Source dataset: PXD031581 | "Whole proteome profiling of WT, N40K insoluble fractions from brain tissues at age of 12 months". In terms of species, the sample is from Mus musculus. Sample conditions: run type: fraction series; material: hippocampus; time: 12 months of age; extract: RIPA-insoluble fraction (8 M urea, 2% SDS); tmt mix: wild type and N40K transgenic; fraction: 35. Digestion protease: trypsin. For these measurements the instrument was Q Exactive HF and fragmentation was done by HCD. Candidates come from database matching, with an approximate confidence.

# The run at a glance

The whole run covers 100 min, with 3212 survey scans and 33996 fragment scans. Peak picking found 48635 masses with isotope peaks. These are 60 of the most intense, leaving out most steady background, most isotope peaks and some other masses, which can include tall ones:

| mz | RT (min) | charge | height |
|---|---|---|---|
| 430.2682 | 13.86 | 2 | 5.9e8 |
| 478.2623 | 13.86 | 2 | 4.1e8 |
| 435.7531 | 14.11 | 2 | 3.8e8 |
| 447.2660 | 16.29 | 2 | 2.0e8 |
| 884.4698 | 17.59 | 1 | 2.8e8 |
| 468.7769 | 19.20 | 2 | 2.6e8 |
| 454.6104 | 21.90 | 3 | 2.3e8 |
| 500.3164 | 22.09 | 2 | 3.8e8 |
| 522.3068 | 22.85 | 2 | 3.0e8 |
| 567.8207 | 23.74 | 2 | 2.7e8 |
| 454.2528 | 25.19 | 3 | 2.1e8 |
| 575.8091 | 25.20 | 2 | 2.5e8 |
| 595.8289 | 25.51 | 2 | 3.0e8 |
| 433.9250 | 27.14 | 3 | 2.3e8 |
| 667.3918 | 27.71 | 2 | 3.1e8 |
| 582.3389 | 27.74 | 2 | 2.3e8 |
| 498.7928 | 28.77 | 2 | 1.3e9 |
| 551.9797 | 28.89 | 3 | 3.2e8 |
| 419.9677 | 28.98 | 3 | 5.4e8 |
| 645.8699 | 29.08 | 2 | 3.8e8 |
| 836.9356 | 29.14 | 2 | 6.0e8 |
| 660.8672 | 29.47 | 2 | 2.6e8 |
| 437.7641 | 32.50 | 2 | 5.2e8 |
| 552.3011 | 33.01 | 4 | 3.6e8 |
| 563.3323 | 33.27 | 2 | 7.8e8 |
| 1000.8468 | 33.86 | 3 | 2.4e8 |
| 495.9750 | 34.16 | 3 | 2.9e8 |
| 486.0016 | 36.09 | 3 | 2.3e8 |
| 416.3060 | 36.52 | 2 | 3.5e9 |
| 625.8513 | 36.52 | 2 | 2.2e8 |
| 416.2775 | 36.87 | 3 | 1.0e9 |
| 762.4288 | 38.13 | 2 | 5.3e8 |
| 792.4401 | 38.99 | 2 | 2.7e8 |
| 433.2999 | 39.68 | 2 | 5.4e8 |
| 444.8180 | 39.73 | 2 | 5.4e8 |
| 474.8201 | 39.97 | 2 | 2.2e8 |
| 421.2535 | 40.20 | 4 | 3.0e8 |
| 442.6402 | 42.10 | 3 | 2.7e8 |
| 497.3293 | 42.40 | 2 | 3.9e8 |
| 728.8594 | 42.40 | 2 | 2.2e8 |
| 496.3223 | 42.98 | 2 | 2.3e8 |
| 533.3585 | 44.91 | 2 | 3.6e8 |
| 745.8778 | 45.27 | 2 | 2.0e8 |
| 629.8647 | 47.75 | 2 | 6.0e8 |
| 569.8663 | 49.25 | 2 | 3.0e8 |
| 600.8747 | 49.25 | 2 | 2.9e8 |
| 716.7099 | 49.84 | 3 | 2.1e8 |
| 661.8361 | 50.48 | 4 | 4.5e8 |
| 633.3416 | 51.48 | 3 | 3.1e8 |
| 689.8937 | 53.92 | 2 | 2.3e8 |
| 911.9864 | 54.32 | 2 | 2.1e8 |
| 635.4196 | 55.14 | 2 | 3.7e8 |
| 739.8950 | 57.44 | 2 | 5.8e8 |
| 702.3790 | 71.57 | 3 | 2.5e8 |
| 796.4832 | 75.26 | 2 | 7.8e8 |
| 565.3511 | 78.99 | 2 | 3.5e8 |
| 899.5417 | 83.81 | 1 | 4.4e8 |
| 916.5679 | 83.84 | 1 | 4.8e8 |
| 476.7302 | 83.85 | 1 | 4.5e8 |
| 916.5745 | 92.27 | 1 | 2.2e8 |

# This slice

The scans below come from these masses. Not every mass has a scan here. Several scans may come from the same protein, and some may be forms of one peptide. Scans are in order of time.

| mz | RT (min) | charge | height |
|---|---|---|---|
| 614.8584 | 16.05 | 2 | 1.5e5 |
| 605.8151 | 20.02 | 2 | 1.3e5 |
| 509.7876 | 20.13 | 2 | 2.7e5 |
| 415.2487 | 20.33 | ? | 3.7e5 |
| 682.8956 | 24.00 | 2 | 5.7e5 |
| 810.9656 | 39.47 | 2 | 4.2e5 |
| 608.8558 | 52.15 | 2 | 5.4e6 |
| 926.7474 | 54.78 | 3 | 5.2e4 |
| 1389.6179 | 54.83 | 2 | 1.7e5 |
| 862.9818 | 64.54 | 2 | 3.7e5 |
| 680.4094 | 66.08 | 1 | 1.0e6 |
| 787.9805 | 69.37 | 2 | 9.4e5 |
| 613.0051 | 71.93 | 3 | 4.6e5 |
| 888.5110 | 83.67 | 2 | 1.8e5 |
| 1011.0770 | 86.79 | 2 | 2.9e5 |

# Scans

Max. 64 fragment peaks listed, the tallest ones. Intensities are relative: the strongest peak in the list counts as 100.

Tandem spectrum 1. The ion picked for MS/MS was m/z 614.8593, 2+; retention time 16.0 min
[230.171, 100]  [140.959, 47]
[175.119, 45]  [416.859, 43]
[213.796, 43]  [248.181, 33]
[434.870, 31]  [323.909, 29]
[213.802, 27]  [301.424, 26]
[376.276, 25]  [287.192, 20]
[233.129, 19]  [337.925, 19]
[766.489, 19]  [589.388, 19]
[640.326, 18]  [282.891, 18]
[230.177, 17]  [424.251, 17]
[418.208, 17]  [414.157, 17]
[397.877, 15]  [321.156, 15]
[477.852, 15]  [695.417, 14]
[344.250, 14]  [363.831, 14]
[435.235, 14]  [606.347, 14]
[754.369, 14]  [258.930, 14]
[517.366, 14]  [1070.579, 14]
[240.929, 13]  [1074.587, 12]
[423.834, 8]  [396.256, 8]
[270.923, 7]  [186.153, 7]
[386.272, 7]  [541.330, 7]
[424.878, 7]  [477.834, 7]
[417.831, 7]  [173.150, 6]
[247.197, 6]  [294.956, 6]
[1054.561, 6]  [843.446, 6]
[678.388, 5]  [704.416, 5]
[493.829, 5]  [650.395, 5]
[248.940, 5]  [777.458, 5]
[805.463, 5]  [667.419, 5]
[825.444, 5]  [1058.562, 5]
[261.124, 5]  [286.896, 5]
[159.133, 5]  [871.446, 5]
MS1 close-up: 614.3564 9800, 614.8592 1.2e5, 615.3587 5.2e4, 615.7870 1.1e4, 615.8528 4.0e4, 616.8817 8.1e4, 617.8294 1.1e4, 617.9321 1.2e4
ID: [+229.1629]-GHTDNVK[+229.1629], probability 99%
Interpreted peaks: 230.171 = intact tag; 376.276 = y_1; 287.192 = b_1; 589.388 = y_3; 640.326 = b_4; 424.251 = b_2; 606.347 = p-17(2+); 754.369 = b_5; 396.256 = a_2; 704.416 = y_4; 805.463 = y_5

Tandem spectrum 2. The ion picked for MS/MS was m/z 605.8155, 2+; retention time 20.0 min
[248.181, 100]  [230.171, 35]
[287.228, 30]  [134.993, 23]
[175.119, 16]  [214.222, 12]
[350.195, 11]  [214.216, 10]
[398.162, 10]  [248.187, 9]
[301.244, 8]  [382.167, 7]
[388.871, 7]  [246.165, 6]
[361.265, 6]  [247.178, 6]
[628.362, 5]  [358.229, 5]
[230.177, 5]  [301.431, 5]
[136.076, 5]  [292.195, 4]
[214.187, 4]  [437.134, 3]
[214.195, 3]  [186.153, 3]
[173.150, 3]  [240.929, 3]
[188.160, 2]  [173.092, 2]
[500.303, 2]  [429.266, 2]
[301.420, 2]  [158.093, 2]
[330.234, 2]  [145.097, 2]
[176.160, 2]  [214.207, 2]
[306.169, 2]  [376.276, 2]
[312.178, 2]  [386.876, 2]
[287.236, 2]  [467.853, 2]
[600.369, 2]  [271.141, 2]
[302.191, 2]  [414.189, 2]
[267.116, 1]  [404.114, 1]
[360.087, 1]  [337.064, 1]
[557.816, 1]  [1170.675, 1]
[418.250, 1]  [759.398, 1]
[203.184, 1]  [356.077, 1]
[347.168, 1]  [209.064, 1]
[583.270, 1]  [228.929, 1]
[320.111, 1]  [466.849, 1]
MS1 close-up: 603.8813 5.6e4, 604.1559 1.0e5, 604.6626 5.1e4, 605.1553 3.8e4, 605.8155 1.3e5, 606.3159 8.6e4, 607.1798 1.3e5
ID: [+229.1629]-QAAQMYNR, probability 90%
Interpreted peaks: 230.171 = intact tag; 175.119 = y_1; 628.362 = b_4; 358.229 = b_1; 136.076 = imm(Y); 500.303 = b_3; 429.266 = b_2; 158.093 = y_1-17; 330.234 = a_1; 600.369 = a_4; 759.398 = b_5; 583.270 = y_4

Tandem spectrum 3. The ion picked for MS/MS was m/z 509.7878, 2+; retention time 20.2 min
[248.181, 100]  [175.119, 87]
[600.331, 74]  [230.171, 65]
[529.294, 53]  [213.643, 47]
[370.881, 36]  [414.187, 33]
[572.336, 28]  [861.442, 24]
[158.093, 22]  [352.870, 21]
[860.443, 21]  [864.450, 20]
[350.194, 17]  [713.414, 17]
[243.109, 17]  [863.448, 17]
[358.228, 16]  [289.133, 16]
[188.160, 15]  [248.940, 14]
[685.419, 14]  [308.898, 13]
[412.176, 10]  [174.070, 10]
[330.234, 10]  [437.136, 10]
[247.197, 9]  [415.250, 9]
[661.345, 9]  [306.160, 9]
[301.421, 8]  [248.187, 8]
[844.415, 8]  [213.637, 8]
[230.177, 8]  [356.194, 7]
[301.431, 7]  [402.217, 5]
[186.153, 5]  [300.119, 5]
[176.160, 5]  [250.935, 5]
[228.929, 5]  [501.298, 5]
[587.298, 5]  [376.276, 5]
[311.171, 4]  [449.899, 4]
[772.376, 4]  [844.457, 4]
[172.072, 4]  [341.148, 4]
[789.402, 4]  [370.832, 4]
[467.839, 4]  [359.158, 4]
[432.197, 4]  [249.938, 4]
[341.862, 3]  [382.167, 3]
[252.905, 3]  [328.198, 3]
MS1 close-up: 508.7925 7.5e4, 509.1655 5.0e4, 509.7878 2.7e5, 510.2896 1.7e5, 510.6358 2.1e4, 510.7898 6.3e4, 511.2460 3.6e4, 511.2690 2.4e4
ID: [+229.1629]-QGNAIMR, probability 99%
Interpreted peaks: 175.119 = y_1; 600.331 = b_4; 230.171 = intact tag; 529.294 = b_3; 572.336 = a_4; 158.093 = y_1-17; 713.414 = b_5; 243.109 = internal GNA; 358.228 = b_1; 289.133 = y_2-17; 685.419 = a_5; 330.234 = a_1; 415.250 = b_2; 661.345 = y_6; 306.160 = y_2; 356.194 = internal GNAI; 402.217 = y_3-17; 501.298 = a_3; 587.298 = y_5-17; 844.457 = b_6

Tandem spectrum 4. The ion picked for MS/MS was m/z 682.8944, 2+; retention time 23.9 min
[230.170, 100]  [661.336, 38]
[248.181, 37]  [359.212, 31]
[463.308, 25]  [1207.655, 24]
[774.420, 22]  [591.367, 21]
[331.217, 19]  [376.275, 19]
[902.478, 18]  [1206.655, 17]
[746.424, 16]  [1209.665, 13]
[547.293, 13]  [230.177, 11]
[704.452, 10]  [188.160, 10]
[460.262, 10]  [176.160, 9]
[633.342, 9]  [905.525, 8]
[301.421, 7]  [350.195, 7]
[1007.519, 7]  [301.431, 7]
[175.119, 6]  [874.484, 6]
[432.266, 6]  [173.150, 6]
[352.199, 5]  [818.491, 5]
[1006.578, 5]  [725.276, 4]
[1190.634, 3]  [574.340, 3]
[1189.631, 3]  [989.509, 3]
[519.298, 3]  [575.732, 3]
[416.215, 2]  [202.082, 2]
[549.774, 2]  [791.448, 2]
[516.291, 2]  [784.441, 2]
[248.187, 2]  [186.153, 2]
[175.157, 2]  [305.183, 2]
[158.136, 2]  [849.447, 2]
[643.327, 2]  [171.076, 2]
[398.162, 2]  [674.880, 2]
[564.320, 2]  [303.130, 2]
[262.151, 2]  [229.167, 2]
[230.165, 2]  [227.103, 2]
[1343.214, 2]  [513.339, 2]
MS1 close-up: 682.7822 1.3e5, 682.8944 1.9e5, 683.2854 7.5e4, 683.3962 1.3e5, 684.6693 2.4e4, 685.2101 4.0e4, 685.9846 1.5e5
ID: [+229.1629]-ETSNLQSK[+229.1629], probability 99%
Interpreted peaks: 230.170 = intact tag; 661.336 = b_4; 359.212 = b_1; 463.308 = y_2; 774.420 = b_5; 591.367 = y_3; 331.217 = a_1; 376.275 = y_1; 902.478 = b_6; 746.424 = a_5; 547.293 = b_3; 704.452 = y_4; 460.262 = b_2; 633.342 = a_4; 905.525 = y_6; 874.484 = a_6; 432.266 = a_2; 818.491 = y_5; 1006.578 = y_7; 574.340 = y_3-17; 989.509 = b_7; 519.298 = a_3; 416.215 = internal TSNL; 202.082 = internal SN; 643.327 = b_4-18; 303.130 = internal TSN

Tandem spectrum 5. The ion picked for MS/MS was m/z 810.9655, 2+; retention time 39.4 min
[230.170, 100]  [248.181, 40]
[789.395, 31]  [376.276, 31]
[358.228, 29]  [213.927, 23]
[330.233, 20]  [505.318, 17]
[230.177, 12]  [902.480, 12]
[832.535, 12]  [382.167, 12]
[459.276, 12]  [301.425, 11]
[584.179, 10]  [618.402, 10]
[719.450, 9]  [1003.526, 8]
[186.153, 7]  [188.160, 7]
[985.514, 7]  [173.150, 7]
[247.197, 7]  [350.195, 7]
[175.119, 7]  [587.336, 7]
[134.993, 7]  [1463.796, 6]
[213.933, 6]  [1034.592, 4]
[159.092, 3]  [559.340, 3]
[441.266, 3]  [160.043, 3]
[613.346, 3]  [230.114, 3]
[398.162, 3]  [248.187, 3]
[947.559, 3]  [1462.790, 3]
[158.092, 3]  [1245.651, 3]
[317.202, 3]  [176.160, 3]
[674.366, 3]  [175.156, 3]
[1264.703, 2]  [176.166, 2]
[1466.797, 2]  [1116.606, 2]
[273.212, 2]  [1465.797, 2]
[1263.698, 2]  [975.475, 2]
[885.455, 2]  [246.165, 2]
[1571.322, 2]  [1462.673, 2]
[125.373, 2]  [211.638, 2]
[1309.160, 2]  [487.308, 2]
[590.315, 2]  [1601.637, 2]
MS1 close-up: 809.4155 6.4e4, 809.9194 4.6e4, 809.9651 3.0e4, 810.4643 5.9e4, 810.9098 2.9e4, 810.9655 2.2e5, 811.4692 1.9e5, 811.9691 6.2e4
ID: [+229.1629]-QTQSDLTIEK[+229.1629], probability 99%
Interpreted peaks: 230.170 = intact tag; 789.395 = b_5; 376.276 = y_1; 358.228 = b_1; 330.233 = a_1; 505.318 = y_2; 902.480 = b_6; 832.535 = y_5; 459.276 = b_2; 618.402 = y_3; 719.450 = y_4; 1003.526 = b_7; 985.514 = b_7-18; 587.336 = b_3; 1034.592 = y_7; 559.340 = a_3; 441.266 = b_2-18; 230.114 = internal TQ; 947.559 = y_6; 1245.651 = b_9; 674.366 = b_4; 1264.703 = y_9 M+1; 1116.606 = b_8; 1263.698 = y_9; 885.455 = b_6-17; 487.308 = y_2-18

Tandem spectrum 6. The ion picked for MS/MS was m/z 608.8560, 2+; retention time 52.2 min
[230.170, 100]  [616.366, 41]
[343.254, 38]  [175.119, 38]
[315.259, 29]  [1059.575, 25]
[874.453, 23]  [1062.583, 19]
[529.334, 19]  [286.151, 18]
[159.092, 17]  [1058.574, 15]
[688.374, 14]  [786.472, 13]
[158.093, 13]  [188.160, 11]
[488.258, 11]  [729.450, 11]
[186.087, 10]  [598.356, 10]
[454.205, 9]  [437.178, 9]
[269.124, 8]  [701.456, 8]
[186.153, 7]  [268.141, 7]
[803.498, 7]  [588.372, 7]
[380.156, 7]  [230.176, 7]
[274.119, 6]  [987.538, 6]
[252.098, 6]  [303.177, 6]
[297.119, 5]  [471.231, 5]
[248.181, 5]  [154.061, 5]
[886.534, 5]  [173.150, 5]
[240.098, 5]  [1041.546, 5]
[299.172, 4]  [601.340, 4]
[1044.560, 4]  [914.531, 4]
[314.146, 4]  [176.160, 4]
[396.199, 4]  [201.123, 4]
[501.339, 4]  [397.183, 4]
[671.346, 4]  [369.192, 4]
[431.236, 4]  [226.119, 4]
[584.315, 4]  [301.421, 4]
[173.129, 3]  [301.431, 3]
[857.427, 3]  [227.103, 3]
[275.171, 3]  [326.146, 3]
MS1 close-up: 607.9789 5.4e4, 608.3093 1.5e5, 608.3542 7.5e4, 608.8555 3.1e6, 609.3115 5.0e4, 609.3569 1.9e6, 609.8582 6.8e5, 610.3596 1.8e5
ID: [+229.1629]-LWSLGQQR, probability 99%
Interpreted peaks: 230.170 = intact tag; 616.366 = b_3; 343.254 = b_1; 175.119 = y_1; 315.259 = a_1; 874.453 = y_7; 529.334 = b_2; 286.151 = y_2-17; 159.092 = imm(W); 688.374 = y_6; 786.472 = b_5; 158.093 = y_1-17; 488.258 = y_4; 729.450 = b_4; 186.087 = internal GQ; 598.356 = b_3-18; 701.456 = a_4; 588.372 = a_3; 274.119 = internal WS; 303.177 = y_2; 471.231 = y_4-17; 886.534 = a_6; 299.172 = internal LGQ; 601.340 = y_5; 914.531 = b_6; 314.146 = internal GQQ; 201.123 = internal SL; 501.339 = a_2; 671.346 = y_6-17; 431.236 = y_3; 584.315 = y_5-17; 173.129 = internal SL-28; 857.427 = y_7-17

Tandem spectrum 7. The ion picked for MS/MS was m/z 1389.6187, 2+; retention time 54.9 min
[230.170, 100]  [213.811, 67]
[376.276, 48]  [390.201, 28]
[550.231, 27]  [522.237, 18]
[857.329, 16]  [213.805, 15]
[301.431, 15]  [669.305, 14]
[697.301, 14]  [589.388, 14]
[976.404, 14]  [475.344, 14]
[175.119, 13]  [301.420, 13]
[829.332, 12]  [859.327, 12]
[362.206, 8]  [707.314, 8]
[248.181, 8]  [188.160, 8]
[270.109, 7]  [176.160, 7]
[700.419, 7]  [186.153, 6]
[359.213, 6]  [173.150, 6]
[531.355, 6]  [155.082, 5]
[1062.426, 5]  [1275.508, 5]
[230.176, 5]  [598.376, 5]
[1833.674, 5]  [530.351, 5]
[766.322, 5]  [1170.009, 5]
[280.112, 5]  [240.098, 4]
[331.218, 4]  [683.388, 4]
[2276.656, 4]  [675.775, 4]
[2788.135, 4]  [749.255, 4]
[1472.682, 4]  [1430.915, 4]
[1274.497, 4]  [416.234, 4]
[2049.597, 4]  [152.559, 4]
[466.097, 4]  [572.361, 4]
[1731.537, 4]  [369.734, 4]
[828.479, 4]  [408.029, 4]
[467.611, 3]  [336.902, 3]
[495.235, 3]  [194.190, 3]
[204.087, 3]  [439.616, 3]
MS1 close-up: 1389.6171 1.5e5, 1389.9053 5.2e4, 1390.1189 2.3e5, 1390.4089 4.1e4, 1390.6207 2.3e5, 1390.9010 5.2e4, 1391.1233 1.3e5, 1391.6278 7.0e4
ID: [+229.1629]-C[+57.0215]C[+57.0215]FC[+57.0215]FGPDGEDTEEQQNVK[+229.1629], probability 90%
Interpreted peaks: 230.170 = intact tag; 376.276 = y_1; 390.201 = b_1; 550.231 = b_2; 522.237 = a_2; 857.329 = b_4; 669.305 = a_3; 697.301 = b_3; 589.388 = y_3; 475.344 = y_2; 829.332 = a_4; 362.206 = a_1; 270.109 = internal GPD; 700.419 = y_4-17; 572.361 = y_3-17; 828.479 = y_5-17

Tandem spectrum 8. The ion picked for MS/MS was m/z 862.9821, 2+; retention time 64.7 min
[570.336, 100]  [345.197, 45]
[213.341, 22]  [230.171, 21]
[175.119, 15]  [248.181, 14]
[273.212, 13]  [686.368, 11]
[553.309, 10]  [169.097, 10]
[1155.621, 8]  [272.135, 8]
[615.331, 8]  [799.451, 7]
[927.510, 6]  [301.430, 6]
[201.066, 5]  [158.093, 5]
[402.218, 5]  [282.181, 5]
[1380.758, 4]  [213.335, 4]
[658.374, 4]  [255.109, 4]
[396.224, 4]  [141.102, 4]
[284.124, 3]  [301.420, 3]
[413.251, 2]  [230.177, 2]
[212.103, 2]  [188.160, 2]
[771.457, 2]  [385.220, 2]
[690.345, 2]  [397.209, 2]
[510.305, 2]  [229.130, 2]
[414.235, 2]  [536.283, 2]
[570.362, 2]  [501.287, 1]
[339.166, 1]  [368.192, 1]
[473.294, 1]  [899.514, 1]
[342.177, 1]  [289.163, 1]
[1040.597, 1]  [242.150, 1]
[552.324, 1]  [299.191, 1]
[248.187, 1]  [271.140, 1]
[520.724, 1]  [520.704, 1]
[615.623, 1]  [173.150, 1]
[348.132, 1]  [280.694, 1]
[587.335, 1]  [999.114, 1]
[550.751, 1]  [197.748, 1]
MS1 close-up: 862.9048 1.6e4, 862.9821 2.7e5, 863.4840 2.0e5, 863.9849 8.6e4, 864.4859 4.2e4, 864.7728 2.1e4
ID: [+229.1629]-N[+0.9840]GVNALQLDPALNR, probability 99%
Interpreted peaks: 570.336 = y_5; 345.197 = b_1; 230.171 = intact tag; 175.119 = y_1; 686.368 = b_5; 553.309 = y_5-17; 169.097 = internal PA; 1155.621 = b_9; 272.135 = y_2-17; 615.331 = b_4; 799.451 = b_6; 927.510 = b_7; 158.093 = y_1-17; 402.218 = b_2; 282.181 = internal PAL; 1380.758 = y_13; 658.374 = a_5; 396.224 = internal PALN; 141.102 = internal PA-28; 284.124 = internal DPA; 771.457 = a_6; 385.220 = y_3-17; 397.209 = internal LDPA; 501.287 = b_3; 473.294 = a_3; 899.514 = a_7; 342.177 = internal GVNA; 289.163 = y_2; 1040.597 = b_8; 242.150 = internal LQ; 271.140 = internal GVN; 587.335 = a_4

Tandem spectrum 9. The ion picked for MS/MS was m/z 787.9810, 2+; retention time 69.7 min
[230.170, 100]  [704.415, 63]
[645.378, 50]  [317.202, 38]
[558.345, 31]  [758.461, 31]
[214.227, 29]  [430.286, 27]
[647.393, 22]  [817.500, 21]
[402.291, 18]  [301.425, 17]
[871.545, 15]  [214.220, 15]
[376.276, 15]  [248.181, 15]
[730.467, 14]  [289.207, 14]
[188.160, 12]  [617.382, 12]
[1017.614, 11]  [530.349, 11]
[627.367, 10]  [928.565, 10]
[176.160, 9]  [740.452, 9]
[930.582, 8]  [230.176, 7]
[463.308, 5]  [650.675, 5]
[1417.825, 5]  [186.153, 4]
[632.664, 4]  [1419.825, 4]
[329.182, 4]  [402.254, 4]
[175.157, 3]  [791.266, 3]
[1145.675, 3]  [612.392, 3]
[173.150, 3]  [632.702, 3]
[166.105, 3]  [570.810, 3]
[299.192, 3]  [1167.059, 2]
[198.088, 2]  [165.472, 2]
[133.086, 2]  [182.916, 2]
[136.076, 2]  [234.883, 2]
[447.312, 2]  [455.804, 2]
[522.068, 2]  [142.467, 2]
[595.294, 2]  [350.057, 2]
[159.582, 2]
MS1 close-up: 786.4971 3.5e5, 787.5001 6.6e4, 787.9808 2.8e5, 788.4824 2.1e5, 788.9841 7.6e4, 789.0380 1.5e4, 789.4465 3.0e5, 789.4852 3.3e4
ID: [+229.1629]-SLQSLLGPSSK[+229.1629], probability 99%
Interpreted peaks: 230.170 = intact tag; 704.415 = y_5; 645.378 = b_4; 317.202 = b_1; 558.345 = b_3; 758.461 = b_5; 430.286 = b_2; 647.393 = y_4; 817.500 = y_6; 402.291 = a_2; 871.545 = b_6; 376.276 = y_1; 730.467 = a_5; 289.207 = a_1; 617.382 = a_4; 1017.614 = y_8; 530.349 = a_3; 627.367 = b_4-18; 928.565 = b_7; 740.452 = b_5-18; 930.582 = y_7; 463.308 = y_2; 329.182 = internal LQS; 1145.675 = y_9

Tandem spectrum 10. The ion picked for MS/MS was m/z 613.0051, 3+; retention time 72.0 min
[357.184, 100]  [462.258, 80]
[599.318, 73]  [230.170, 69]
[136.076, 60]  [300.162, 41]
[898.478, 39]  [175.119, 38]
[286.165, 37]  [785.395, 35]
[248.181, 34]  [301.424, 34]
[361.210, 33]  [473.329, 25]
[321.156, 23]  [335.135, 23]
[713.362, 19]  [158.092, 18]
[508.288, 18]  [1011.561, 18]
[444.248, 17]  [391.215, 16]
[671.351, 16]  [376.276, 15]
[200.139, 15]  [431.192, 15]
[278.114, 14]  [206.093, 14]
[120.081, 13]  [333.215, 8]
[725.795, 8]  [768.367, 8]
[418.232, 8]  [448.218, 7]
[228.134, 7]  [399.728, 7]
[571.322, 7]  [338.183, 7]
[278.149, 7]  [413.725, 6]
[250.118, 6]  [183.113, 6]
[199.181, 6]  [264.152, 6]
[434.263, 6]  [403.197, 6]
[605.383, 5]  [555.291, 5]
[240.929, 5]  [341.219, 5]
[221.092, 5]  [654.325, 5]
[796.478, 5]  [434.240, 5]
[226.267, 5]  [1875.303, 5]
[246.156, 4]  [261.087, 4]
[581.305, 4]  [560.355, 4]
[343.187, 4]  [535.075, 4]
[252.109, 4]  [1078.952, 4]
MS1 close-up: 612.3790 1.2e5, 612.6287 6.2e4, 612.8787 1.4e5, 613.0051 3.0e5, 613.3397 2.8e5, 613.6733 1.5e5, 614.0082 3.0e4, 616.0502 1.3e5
ID: [+229.1629]-MTHNLLLNYGLYR, probability 99%
Interpreted peaks: 357.184 = b_4(2+); 462.258 = b_2; 599.318 = b_3; 230.170 = intact tag; 136.076 = imm(Y); 300.162 = b_3(2+); 898.478 = y_7; 175.119 = y_1; 785.395 = y_6; 361.210 = b_1; 321.156 = y_2-17; 335.135 = internal NYG; 713.362 = b_4; 158.092 = y_1-17; 508.288 = y_4; 1011.561 = y_8; 444.248 = b_2-18; 671.351 = y_5; 200.139 = internal NL-28; 278.114 = internal NY; 333.215 = a_1; 768.367 = y_6-17; 448.218 = internal LNYG; 228.134 = internal NL; 571.322 = a_3; 338.183 = y_2; 413.725 = b_5(2+); 250.118 = internal NY-28; 434.263 = a_2; 341.219 = internal NLL; 221.092 = internal YG; 654.325 = y_5-17; 434.240 = y_3-17; 581.305 = b_3-18; 252.109 = internal HN

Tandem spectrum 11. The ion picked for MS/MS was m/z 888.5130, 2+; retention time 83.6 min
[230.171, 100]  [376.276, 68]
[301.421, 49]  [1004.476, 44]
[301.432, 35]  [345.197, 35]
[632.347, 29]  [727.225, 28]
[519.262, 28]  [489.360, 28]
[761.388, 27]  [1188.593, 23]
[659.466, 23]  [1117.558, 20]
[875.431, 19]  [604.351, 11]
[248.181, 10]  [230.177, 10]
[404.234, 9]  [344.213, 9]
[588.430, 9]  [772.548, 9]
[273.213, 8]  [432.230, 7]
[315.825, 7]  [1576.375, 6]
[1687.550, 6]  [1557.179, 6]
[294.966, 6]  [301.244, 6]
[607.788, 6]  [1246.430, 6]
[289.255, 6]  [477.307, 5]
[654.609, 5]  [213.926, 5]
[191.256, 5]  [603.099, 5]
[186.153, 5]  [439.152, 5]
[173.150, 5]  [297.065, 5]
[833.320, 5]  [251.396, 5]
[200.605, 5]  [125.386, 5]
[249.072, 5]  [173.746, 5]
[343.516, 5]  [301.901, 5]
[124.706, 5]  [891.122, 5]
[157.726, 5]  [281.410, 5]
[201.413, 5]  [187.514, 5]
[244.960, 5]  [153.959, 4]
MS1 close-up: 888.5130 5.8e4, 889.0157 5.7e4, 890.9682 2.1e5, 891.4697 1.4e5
ID: [+229.1629]-DSSLENEIAVLK[+229.1629], probability 99%
Interpreted peaks: 230.171 = intact tag; 376.276 = y_1; 1004.476 = b_7; 345.197 = b_1; 632.347 = b_4; 519.262 = b_3; 489.360 = y_2; 761.388 = b_5; 1188.593 = b_9; 659.466 = y_4; 1117.558 = b_8; 875.431 = b_6; 604.351 = a_4; 404.234 = a_2; 588.430 = y_3; 772.548 = y_5; 432.230 = b_2

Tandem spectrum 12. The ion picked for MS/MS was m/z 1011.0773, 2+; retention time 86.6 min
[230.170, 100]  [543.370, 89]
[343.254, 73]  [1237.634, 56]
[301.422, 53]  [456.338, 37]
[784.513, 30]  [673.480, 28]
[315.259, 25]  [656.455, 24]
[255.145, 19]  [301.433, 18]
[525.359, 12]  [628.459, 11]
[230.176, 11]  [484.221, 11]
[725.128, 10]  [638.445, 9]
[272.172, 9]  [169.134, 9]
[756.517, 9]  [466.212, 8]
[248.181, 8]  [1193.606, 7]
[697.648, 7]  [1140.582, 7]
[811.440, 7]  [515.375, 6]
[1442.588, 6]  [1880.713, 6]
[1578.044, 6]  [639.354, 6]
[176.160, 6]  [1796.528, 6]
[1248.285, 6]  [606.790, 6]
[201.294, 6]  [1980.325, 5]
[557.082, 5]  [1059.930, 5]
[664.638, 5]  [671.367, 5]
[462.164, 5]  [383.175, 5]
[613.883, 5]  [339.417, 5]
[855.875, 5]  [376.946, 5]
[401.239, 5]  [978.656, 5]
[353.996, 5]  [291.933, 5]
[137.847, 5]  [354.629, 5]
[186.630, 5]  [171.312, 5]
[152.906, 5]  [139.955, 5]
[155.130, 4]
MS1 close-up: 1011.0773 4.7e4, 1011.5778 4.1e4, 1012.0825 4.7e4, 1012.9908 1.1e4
ID: [+229.1629]-LLSLQPPGMTPVSQAPR, probability 90%
Interpreted peaks: 230.170 = intact tag; 543.370 = b_3; 343.254 = b_1; 1237.634 = y_12; 456.338 = b_2; 784.513 = b_5; 315.259 = a_1; 656.455 = b_4; 255.145 = y_2-17; 525.359 = b_3-18; 628.459 = a_4; 484.221 = internal PPGMT; 638.445 = b_4-18; 272.172 = y_2; 756.517 = a_5; 1140.582 = y_11; 515.375 = a_3; 639.354 = y_6-18; 383.175 = internal PPGM

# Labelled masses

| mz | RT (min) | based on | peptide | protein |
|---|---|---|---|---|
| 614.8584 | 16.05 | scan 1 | [+229.1629]-GHTDNVK[+229.1629] | Wdr48 |
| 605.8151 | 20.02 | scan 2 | [+229.1629]-QAAQMYNR | Fryl |
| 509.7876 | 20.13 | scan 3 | [+229.1629]-QGNAIMR | Nup107 |
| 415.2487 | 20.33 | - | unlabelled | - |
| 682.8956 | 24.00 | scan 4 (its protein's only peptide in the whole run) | [+229.1629]-ETSNLQSK[+229.1629] | Znf445 (rests on one peptide) |
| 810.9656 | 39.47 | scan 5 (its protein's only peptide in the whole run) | [+229.1629]-QTQSDLTIEK[+229.1629] | Tlk2 (rests on one peptide) |
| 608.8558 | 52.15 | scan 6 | [+229.1629]-LWSLGQQR | Wdr48 |
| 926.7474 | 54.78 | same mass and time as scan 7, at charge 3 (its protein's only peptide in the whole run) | [+229.1629]-C[+57.0215]C[+57.0215]FC[+57.0215]FGPDGEDTEEQQNVK[+229.1629] | Serinc5 (rests on one peptide) |
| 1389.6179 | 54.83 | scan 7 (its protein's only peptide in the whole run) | [+229.1629]-C[+57.0215]C[+57.0215]FC[+57.0215]FGPDGEDTEEQQNVK[+229.1629] | Serinc5 (rests on one peptide) |
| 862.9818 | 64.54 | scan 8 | [+229.1629]-N[+0.9840]GVNALQLDPALNR | Wdr48 |
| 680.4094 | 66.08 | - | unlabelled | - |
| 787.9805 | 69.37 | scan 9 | [+229.1629]-SLQSLLGPSSK[+229.1629] | Coro7 |
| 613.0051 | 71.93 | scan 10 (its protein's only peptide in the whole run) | [+229.1629]-MTHNLLLNYGLYR | Hdac1 (or a close relative) (rests on one peptide) |
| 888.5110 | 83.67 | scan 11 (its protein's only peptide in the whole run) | [+229.1629]-DSSLENEIAVLK[+229.1629] | Camk1g (rests on one peptide) |
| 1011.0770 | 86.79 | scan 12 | [+229.1629]-LLSLQPPGMTPVSQAPR | Coro7 |

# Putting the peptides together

- Scans 1, 6 and 8: 3 peptides of WD repeat-containing protein 48 (Wdr48, Q8BH57). These scans cover residues 31-44, 208-214 and 236-243 of its 676 residues.
- Scans 9 and 12: 2 peptides of Coronin-7 (Coro7, Q9D2V7). These scans cover residues 459-469 and 851-867 of its 922 residues.